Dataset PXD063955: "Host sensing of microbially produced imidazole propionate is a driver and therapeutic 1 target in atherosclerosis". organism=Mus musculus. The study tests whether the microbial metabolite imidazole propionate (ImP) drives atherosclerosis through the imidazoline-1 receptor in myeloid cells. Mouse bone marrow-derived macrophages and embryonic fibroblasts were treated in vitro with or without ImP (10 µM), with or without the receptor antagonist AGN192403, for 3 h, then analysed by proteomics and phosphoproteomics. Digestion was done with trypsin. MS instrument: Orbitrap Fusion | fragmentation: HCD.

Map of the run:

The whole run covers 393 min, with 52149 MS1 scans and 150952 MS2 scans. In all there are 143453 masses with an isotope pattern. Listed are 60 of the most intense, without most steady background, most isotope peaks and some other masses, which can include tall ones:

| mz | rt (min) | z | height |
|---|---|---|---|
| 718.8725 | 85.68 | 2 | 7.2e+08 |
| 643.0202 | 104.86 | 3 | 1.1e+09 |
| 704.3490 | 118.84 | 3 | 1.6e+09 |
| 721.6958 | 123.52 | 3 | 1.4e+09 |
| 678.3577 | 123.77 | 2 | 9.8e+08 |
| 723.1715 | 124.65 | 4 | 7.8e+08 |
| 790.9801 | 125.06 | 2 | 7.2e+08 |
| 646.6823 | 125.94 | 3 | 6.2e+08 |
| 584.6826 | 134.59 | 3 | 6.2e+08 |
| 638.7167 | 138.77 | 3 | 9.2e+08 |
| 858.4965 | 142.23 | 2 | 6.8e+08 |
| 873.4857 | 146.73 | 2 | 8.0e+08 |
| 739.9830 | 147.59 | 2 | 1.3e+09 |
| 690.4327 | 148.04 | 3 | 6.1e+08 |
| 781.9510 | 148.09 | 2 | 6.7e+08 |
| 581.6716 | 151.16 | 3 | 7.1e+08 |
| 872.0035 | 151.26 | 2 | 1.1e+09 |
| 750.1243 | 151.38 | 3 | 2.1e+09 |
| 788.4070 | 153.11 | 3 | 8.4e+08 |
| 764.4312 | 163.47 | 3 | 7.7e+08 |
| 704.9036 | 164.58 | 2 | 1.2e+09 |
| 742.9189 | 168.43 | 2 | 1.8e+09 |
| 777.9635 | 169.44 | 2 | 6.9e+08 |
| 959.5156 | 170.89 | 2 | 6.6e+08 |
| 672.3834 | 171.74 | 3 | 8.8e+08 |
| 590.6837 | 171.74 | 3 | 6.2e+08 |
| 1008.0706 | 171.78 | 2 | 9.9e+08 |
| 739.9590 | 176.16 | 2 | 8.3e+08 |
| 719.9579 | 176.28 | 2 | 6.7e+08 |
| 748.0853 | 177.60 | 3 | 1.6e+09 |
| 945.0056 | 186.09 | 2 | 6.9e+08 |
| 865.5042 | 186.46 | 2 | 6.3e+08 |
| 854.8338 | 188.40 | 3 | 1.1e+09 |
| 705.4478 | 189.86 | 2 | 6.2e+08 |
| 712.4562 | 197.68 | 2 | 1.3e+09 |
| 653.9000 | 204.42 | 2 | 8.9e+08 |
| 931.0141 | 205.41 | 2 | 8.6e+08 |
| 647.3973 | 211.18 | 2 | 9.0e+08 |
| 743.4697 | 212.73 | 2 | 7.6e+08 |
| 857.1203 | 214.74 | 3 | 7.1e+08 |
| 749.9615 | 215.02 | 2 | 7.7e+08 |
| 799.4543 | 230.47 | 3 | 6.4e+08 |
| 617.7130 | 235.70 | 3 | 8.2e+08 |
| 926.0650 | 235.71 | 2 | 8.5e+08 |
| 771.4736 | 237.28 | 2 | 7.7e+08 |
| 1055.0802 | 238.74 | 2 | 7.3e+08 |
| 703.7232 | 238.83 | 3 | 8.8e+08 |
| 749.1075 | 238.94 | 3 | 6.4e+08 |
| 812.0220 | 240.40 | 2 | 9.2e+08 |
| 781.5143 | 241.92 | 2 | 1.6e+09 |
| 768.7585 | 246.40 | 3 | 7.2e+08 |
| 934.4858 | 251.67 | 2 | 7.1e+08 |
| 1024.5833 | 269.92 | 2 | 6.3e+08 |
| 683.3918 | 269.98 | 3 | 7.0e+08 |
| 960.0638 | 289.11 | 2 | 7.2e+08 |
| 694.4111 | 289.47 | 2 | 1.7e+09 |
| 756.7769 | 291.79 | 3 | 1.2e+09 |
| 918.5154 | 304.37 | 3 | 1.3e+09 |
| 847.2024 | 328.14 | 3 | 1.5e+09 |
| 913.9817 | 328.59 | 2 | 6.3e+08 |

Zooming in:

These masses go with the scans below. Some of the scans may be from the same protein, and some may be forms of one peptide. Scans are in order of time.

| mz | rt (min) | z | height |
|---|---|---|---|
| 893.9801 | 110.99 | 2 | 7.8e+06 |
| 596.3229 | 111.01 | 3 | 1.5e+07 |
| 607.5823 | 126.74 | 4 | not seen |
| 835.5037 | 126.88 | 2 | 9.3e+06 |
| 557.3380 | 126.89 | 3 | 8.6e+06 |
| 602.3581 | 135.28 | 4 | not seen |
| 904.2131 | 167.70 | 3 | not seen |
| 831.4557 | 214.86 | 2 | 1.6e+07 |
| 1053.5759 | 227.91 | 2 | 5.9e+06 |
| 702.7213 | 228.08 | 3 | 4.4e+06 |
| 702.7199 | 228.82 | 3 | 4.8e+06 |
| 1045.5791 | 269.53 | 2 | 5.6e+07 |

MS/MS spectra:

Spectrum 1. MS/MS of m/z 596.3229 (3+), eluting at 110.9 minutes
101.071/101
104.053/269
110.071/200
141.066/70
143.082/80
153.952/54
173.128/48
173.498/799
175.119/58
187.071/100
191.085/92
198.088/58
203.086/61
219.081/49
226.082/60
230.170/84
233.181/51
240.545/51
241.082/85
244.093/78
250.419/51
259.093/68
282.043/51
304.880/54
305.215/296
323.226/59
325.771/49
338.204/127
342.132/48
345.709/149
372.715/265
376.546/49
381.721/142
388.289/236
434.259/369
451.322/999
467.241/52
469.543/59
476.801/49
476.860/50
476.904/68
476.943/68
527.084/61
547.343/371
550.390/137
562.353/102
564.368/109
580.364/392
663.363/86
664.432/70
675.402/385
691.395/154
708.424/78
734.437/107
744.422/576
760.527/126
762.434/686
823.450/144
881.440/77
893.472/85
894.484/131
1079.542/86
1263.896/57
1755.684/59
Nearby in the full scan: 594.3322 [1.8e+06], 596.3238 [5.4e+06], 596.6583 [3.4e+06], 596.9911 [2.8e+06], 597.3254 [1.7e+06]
Peak labels: 451.322 y1 +K[TMTpro] | 580.364 y2 +E | 708.424 y3 +Q | 823.450 y4 +D | 894.484 y5 +A | 434.259 b1 +[TMTpro]-E | 547.343 b2 +L | 675.402 b3 +Q | 762.434 b4 +S | 893.472 b5 +M | 1079.542 b7 +AD | 562.353 y2-H2O | 691.395 y3-NH3 | 345.709 y3-H2O++ | 744.422 b4-H2O | 734.437 a4 | 187.071 internal AD | 191.085 internal SM-CO | 203.086 internal MA | 219.081 internal SM | 244.093 internal DQ | 101.071 Q immonium | 104.053 M immonium | 305.215 intact tag
Assignment: [TMTpro]-ELQSMADQEK[TMTpro] - 99%

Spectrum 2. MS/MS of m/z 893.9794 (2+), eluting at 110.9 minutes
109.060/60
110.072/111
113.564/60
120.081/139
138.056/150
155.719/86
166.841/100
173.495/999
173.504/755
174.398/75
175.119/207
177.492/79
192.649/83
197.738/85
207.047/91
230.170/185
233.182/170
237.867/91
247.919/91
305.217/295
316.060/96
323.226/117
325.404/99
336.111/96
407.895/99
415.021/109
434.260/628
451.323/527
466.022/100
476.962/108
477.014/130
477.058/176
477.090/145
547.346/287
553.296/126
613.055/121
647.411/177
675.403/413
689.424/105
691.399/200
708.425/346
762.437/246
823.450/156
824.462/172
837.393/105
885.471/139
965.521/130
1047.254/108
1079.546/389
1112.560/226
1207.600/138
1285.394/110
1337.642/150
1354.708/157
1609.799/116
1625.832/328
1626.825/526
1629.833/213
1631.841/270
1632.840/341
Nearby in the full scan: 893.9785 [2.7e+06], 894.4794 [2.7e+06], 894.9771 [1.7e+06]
The same neutral mass as scan 1, at another charge and at about the same time. Recurring here: that scan's b1, b2, b3, b4, b7, y1, y3 and y4.
Peak labels: 451.323 y1 +K[TMTpro] | 708.425 y3 +QE | 823.450 y4 +D | 1112.560 y7 +SMA | 434.260 b1 +[TMTpro]-E | 547.346 b2 +L | 675.403 b3 +Q | 762.437 b4 +S | 1079.546 b7 +MAD | 1207.600 b8 +Q | 691.399 y3-NH3 | 647.411 a3 | 885.471 precursor-NH3++ | 305.217 intact tag
Assignment: [TMTpro]-ELQSMADQEK[TMTpro] - 99%

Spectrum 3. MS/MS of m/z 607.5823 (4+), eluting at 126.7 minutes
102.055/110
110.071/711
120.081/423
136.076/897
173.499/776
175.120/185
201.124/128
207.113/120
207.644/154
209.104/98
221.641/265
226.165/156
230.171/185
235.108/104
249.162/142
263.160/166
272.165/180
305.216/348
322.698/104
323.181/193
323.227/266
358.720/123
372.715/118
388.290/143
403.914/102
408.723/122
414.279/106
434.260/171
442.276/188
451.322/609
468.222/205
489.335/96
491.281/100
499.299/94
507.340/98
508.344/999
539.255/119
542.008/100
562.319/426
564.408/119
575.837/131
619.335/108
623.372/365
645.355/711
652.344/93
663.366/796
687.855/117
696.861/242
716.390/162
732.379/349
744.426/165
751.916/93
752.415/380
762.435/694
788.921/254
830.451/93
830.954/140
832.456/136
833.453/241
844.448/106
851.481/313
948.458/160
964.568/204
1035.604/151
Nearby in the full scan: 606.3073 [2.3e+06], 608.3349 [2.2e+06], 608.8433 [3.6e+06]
Peak labels: 451.322 y1 +K[TMTpro] | 226.165 y1++ | 508.344 y2 +G | 623.372 y3 +D | 752.415 y4 +E | 851.481 y5 +V | 964.568 y6 +L | 1035.604 y7 +A | 716.390 y11++ | 751.916 y12++ +A | 833.453 y13++ +Y | 434.260 b1 +[TMTpro]-E | 491.281 b2 +G | 562.319 b3 +A | 663.366 b4 +T | 762.435 b5 +V | 696.861 b11++ | 732.379 b12++ +A | 788.921 b13++ +L | 645.355 b4-H2O | 744.426 b5-H2O | 687.855 b11-H2O++ | 201.124 internal TV | 207.113 internal YA-CO | 209.104 internal HA | 235.108 internal YA | 102.055 E immonium | 110.071 H immonium | 136.076 Y immonium | 305.216 intact tag
Assignment: [TMTpro]-EGATVYATGTHALVEDGK[TMTpro] - 99%

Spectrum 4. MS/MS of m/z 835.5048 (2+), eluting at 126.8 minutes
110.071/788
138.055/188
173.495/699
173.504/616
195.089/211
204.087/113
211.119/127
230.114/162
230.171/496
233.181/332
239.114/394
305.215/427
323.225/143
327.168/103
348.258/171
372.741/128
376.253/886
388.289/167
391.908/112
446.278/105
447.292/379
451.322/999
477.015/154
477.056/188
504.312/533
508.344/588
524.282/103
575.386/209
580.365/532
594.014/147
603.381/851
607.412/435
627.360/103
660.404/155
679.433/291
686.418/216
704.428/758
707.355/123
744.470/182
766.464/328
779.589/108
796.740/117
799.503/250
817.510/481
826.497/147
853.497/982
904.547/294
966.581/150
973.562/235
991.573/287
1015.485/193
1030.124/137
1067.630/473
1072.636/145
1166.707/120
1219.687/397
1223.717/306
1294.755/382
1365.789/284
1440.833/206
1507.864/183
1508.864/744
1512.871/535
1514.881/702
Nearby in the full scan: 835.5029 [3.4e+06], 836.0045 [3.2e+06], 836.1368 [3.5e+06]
Peak labels: 451.322 y1 +K[TMTpro] | 580.365 y2 +E | 679.433 y3 +V | 766.464 y4 +S | 853.497 y5 +S | 966.581 y6 +I | 1067.630 y7 +T | 1166.707 y8 +V | 1223.717 y9 +G | 1294.755 y10 +A | 376.253 b1 +[TMTpro]-A | 447.292 b2 +A | 504.312 b3 +G | 603.381 b4 +V | 704.428 b5 +T | 817.510 b6 +I | 904.547 b7 +S | 991.573 b8 +S | 1219.687 b10 +VE | 686.418 b5-H2O | 799.503 b6-H2O | 973.562 b8-H2O | 1072.636 b9-H2O | 348.258 a1 | 575.386 a4 | 826.497 precursor-H2O++ | 305.215 intact tag
Assignment: [TMTpro]-AAGVTISSVEK[TMTpro] - 99%

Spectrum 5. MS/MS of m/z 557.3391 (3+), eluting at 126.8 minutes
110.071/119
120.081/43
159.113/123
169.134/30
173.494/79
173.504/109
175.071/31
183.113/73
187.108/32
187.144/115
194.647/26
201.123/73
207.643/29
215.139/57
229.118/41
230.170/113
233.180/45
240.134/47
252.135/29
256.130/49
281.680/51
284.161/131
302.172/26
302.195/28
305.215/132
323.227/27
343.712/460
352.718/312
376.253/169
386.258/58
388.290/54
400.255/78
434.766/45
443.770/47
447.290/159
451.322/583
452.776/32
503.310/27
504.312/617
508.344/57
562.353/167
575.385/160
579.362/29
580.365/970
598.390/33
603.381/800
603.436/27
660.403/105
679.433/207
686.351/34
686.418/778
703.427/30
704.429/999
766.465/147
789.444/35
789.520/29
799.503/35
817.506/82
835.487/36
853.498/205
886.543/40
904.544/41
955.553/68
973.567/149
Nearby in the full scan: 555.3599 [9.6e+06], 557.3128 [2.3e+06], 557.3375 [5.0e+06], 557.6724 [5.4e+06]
The same neutral mass as scan 4, in a different charge state and at about the same time. Shared peaks include that scan's b5, b6, b7, y1, y2, y3, y4 and y5.
Peak labels: 451.322 y1 +K[TMTpro] | 580.365 y2 +E | 679.433 y3 +V | 766.465 y4 +S | 853.498 y5 +S | 376.253 b1 +[TMTpro]-A | 447.290 b2 +A | 504.312 b3 +G | 603.381 b4 +V | 704.429 b5 +T | 817.506 b6 +I | 904.544 b7 +S | 562.353 y2-H2O | 281.680 y2-H2O++ | 835.487 y5-H2O | 686.418 b5-H2O | 799.503 b6-H2O | 886.543 b7-H2O | 973.567 b8-H2O | 575.385 a4 | 789.520 a6 | 159.113 internal SV-CO | 175.071 internal SS | 183.113 internal VT-H2O | 187.108 internal SV | 187.144 internal TI-CO | 201.123 internal VT | 215.139 internal TI | 229.118 internal VE | 284.161 internal TIS-H2O | 302.172 internal TIS | 305.215 intact tag
Assignment: [TMTpro]-AAGVTISSVEK[TMTpro] - 99%

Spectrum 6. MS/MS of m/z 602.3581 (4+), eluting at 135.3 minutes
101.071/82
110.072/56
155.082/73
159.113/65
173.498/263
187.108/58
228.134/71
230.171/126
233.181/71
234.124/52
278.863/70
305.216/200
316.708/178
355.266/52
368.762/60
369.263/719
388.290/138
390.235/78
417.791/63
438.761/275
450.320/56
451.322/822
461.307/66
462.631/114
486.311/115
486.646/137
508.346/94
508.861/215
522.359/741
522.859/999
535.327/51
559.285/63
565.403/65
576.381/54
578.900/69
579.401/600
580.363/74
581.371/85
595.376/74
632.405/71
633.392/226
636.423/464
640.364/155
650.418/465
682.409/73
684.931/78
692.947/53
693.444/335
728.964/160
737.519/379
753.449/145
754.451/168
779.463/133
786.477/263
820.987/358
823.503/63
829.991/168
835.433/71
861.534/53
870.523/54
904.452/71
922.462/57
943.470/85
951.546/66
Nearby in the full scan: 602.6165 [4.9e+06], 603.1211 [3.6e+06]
Peak labels: 451.322 y1 +K[TMTpro] | 508.346 y2 +G | 595.376 y3 +S | 682.409 y4 +S | 779.463 y5 +P | 390.235 y5++ | 438.761 y6++ +P | 861.534 b5 | 305.216 intact tag
Assignment: VK[TMTpro]LESPTVSTLAPPSSGK[TMTpro] - 90%

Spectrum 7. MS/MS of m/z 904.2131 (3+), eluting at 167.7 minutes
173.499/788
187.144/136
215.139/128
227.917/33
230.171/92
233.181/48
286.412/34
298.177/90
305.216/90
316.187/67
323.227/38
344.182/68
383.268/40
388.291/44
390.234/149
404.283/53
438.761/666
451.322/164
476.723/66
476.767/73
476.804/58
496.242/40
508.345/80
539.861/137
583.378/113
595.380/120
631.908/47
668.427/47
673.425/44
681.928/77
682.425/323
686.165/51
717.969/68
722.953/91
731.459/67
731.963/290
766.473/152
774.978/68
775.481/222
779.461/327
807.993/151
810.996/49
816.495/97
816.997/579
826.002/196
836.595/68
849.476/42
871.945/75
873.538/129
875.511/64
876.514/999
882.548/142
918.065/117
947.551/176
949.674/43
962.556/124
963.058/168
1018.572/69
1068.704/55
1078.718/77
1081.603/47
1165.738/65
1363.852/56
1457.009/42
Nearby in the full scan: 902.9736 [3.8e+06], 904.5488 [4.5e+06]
Compared with scan 6, this peptide measures about 304.21 Da heavier. Recurring here: that scan's y1, y2, y3, y5, y5++ and y6++.
Peak labels: 451.322 y1 +K[TMTpro] | 508.345 y2 +G | 595.380 y3 +S | 779.461 y5 +PS | 390.234 y5++ | 876.514 y6 +P | 438.761 y6++ | 947.551 y7 +A | 404.283 b1 +[TMTpro]-V | 836.595 b2 +K[TMTpro] | 949.674 b3 +L | 1078.718 b4 +E | 539.861 b4++ | 583.378 b5++ +S | 631.908 b6++ +P | 1363.852 b7 +T | 682.425 b7++ | 731.963 b8++ +V | 775.481 b9++ +S | 826.002 b10++ +T | 882.548 b11++ +L | 918.065 b12++ +A | 673.425 b7-H2O++ | 722.953 b8-H2O++ | 766.473 b9-H2O++ | 816.997 b10-H2O++ | 873.538 b11-H2O++ | 187.144 internal TL-CO | 215.139 internal TL | 298.177 internal PTV | 305.216 intact tag
Assignment: [TMTpro]-VK[TMTpro]LESPTVSTLAPPSSGK[TMTpro] - 99%

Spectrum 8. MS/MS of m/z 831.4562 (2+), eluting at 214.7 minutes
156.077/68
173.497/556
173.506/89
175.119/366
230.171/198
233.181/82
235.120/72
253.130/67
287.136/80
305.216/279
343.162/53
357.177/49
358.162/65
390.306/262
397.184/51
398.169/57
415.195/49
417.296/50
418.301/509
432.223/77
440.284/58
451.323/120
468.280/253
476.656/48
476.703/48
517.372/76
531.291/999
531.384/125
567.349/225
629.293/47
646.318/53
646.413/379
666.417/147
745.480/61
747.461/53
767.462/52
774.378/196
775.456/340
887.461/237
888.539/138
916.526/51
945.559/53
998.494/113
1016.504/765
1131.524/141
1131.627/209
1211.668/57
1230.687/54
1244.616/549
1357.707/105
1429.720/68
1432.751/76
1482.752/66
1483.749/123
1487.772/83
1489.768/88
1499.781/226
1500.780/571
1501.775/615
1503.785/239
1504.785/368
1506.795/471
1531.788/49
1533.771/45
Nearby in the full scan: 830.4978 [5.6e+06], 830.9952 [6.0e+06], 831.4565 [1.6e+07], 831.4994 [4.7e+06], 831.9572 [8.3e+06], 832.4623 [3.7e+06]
Peak labels: 175.119 y1 +R | 432.223 y3 +QE | 531.291 y4 +V | 646.318 y5 +D | 774.378 y7 +GA | 887.461 y8 +I | 1016.504 y9 +E | 1131.524 y10 +D | 1244.616 y11 +L | 418.301 b1 +[TMTpro]-I | 531.384 b2 +L | 646.413 b3 +D | 775.456 b4 +E | 888.539 b5 +I | 945.559 b6 +G | 1131.627 b8 +AD | 1230.687 b9 +V | 287.136 y2-NH3 | 415.195 y3-NH3 | 629.293 y5-NH3 | 998.494 y9-H2O | 390.306 a1 | 747.461 a4 | 343.162 internal DVQ | 357.177 internal VQE | 358.162 internal LDE | 305.216 intact tag
Assignment: [TMTpro]-ILDEIGADVQER - 99%

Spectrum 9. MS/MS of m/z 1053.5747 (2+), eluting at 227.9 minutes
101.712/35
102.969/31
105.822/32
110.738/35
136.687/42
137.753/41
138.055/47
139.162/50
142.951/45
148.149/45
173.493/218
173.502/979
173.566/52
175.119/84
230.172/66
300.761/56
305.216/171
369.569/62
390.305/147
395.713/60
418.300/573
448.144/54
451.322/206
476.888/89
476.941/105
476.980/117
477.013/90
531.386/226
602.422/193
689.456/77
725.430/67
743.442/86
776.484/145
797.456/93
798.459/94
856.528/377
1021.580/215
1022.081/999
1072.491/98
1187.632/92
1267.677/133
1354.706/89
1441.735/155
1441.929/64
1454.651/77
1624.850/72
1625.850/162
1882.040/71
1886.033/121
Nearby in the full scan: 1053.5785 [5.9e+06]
Peak labels: 175.119 y1 +R | 743.442 y7 | 856.528 y8 +L | 418.300 b1 +[TMTpro]-I | 531.386 b2 +I | 602.422 b3 +A | 689.456 b4 +S | 776.484 b5 +S | 725.430 y7-H2O | 1624.850 y16-CH4SO | 390.305 a1 | 1021.580 precursor-CH4SO++ | 305.216 intact tag
Assignment: [TMTpro]-IIASSPDM[Oxidation]DLPTVSALR - 99%

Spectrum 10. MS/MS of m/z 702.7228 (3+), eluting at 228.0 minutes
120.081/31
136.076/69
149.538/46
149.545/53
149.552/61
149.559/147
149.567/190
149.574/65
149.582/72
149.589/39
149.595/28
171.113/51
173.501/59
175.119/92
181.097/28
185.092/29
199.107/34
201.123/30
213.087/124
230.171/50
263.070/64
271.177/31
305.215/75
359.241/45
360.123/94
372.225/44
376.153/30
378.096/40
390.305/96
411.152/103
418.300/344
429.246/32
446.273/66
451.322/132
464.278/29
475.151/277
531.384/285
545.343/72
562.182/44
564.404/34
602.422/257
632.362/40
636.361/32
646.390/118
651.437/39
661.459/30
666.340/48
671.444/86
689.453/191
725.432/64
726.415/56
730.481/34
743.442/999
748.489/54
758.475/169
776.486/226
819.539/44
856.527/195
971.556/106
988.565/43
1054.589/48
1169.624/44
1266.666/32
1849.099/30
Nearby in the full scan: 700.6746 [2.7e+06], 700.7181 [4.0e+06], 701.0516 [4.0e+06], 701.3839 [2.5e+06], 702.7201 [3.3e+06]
Same neutral mass as scan 9, in a different charge state and at about the same time. Shared peaks include scan 9's b1, b2, b3, b4, b5, y1, y7 and y8.
Peak labels: 175.119 y1 +R | 359.241 y3 +AL | 446.273 y4 +S | 545.343 y5 +V | 646.390 y6 +T | 743.442 y7 +P | 372.225 y7++ | 856.527 y8 +L | 971.556 y9 +D | 418.300 b1 +[TMTpro]-I | 531.384 b2 +I | 602.422 b3 +A | 689.453 b4 +S | 776.486 b5 +S | 988.565 b7 +PD | 271.177 y2-NH3 | 429.246 y4-NH3 | 725.432 y7-H2O | 726.415 y7-NH3 | 1054.589 y10-CH4SO | 1169.624 y11-CH4SO | 1266.666 y12-CH4SO | 671.444 b4-H2O | 758.475 b5-H2O | 390.305 a1 | 661.459 a4 | 748.489 a5 | 171.113 internal PT-CO | 181.097 internal PT-H2O | 185.092 internal SP | 199.107 internal PT | 201.123 internal TV | 213.087 internal PD | 263.070 internal DM[Oxidation] | 360.123 internal PDM[Oxidation] | 376.153 internal M[Oxidation]DL | 378.096 internal DM[Oxidation]D | 475.151 internal PDM[Oxidation]D | 305.215 intact tag
Assignment: [TMTpro]-IIASSPDM[Oxidation]DLPTVSALR - 99%

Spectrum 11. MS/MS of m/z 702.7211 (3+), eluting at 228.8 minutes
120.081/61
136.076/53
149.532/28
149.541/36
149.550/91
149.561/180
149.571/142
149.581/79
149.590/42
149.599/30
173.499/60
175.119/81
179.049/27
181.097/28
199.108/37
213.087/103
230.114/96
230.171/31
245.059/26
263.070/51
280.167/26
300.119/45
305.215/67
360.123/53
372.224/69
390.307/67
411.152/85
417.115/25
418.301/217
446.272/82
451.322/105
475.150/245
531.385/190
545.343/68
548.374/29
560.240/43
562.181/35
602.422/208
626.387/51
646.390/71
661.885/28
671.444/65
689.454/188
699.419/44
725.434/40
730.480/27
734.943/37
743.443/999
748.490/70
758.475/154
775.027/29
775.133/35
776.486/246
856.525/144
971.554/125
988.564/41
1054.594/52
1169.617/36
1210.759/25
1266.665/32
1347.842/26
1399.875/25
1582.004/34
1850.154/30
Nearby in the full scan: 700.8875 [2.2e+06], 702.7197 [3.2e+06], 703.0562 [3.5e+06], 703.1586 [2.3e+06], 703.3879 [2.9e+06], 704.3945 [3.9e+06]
The same precursor as scan 10. Shared peaks include scan 10's y1, y4, y5, y6, y7, y7++, y8 and y9.
Peak labels: 175.119 y1 +R | 446.272 y4 +SAL | 545.343 y5 +V | 646.390 y6 +T | 743.443 y7 +P | 372.224 y7++ | 856.525 y8 +L | 971.554 y9 +D | 418.301 b1 +[TMTpro]-I | 531.385 b2 +I | 602.422 b3 +A | 689.454 b4 +S | 776.486 b5 +S | 988.564 b7 +PD | 725.434 y7-H2O | 1054.594 y10-CH4SO | 1169.617 y11-CH4SO | 1266.665 y12-CH4SO | 671.444 b4-H2O | 758.475 b5-H2O | 390.307 a1 | 748.490 a5 | 181.097 internal PT-H2O | 199.108 internal PT | 213.087 internal PD | 263.070 internal DM[Oxidation] | 300.119 internal SPD | 360.123 internal PDM[Oxidation] | 475.150 internal PDM[Oxidation]D | 305.215 intact tag
Assignment: [TMTpro]-IIASSPDM[Oxidation]DLPTVSALR - 99%

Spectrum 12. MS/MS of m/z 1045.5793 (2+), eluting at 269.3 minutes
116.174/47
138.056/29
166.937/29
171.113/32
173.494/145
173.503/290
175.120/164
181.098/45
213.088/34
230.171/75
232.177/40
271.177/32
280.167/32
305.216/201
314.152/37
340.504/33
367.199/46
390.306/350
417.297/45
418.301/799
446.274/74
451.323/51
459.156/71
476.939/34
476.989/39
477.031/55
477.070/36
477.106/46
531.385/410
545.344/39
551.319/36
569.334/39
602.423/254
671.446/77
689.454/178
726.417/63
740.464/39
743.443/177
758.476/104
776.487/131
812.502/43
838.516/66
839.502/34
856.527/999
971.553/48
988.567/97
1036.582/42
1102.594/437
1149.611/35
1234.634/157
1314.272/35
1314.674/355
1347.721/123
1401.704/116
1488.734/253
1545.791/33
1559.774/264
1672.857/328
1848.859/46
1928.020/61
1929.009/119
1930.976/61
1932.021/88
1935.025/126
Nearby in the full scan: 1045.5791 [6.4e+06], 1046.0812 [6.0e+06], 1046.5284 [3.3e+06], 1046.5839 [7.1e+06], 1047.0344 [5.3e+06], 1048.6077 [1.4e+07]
Against scan 9, this peptide measures about 15.99 Da lighter. The peaks in common include that scan's b1, b2, b3, b4, b5, y1, y7 and y8.
Peak labels: 175.120 y1 +R | 446.274 y4 +SAL | 545.344 y5 +V | 743.443 y7 +PT | 856.527 y8 +L | 971.553 y9 +D | 1102.594 y10 +M | 1314.674 y12 +PD | 1401.704 y13 +S | 1488.734 y14 +S | 1559.774 y15 +A | 1672.857 y16 +I | 418.301 b1 +[TMTpro]-I | 531.385 b2 +I | 602.423 b3 +A | 689.454 b4 +S | 776.487 b5 +S | 988.567 b7 +PD | 1234.634 b9 +MD | 1347.721 b10 +L | 271.177 y2-NH3 | 726.417 y7-NH3 | 838.516 y8-H2O | 839.502 y8-NH3 | 671.446 b4-H2O | 758.476 b5-H2O | 390.306 a1 | 1036.582 precursor-H2O++ | 213.088 internal PD | 459.156 internal PDMD | 569.334 internal PTVSAL | 305.216 intact tag
Assignment: [TMTpro]-IIASSPDMDLPTVSALR - 99%

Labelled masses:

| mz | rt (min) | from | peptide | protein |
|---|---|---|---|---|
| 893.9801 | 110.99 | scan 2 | [TMTpro]-ELQSMADQEK[TMTpro] | Pycr2 |
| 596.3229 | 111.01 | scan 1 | [TMTpro]-ELQSMADQEK[TMTpro] | Pycr2 |
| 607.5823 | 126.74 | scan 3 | [TMTpro]-EGATVYATGTHALVEDGK[TMTpro] | Pycr2 |
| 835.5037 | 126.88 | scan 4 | [TMTpro]-AAGVTISSVEK[TMTpro] | Pycr2 |
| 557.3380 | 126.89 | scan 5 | [TMTpro]-AAGVTISSVEK[TMTpro] | Pycr2 |
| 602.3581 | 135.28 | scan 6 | VK[TMTpro]LESPTVSTLAPPSSGK[TMTpro] | Pycr2 |
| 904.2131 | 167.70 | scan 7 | [TMTpro]-VK[TMTpro]LESPTVSTLAPPSSGK[TMTpro] | Pycr2 |
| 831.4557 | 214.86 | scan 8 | [TMTpro]-ILDEIGADVQER | Pycr2 |
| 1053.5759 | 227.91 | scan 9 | [TMTpro]-IIASSPDM[Oxidation]DLPTVSALR | Pycr2 |
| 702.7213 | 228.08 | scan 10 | [TMTpro]-IIASSPDM[Oxidation]DLPTVSALR | Pycr2 |
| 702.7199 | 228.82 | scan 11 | [TMTpro]-IIASSPDM[Oxidation]DLPTVSALR | Pycr2 |
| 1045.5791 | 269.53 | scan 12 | [TMTpro]-IIASSPDMDLPTVSALR | Pycr2 |

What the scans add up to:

- Scans 1, 2, 3, 4, 5, 6, 7, 8, 9, 10, 11 and 12: 6 peptides of Pyrroline-5-carboxylate reductase 2 (Pycr2, Q922Q4). These scans cover residues 30-46, 78-89, 96-106, 130-147, 267-276 and 290-307 of its 320 residues.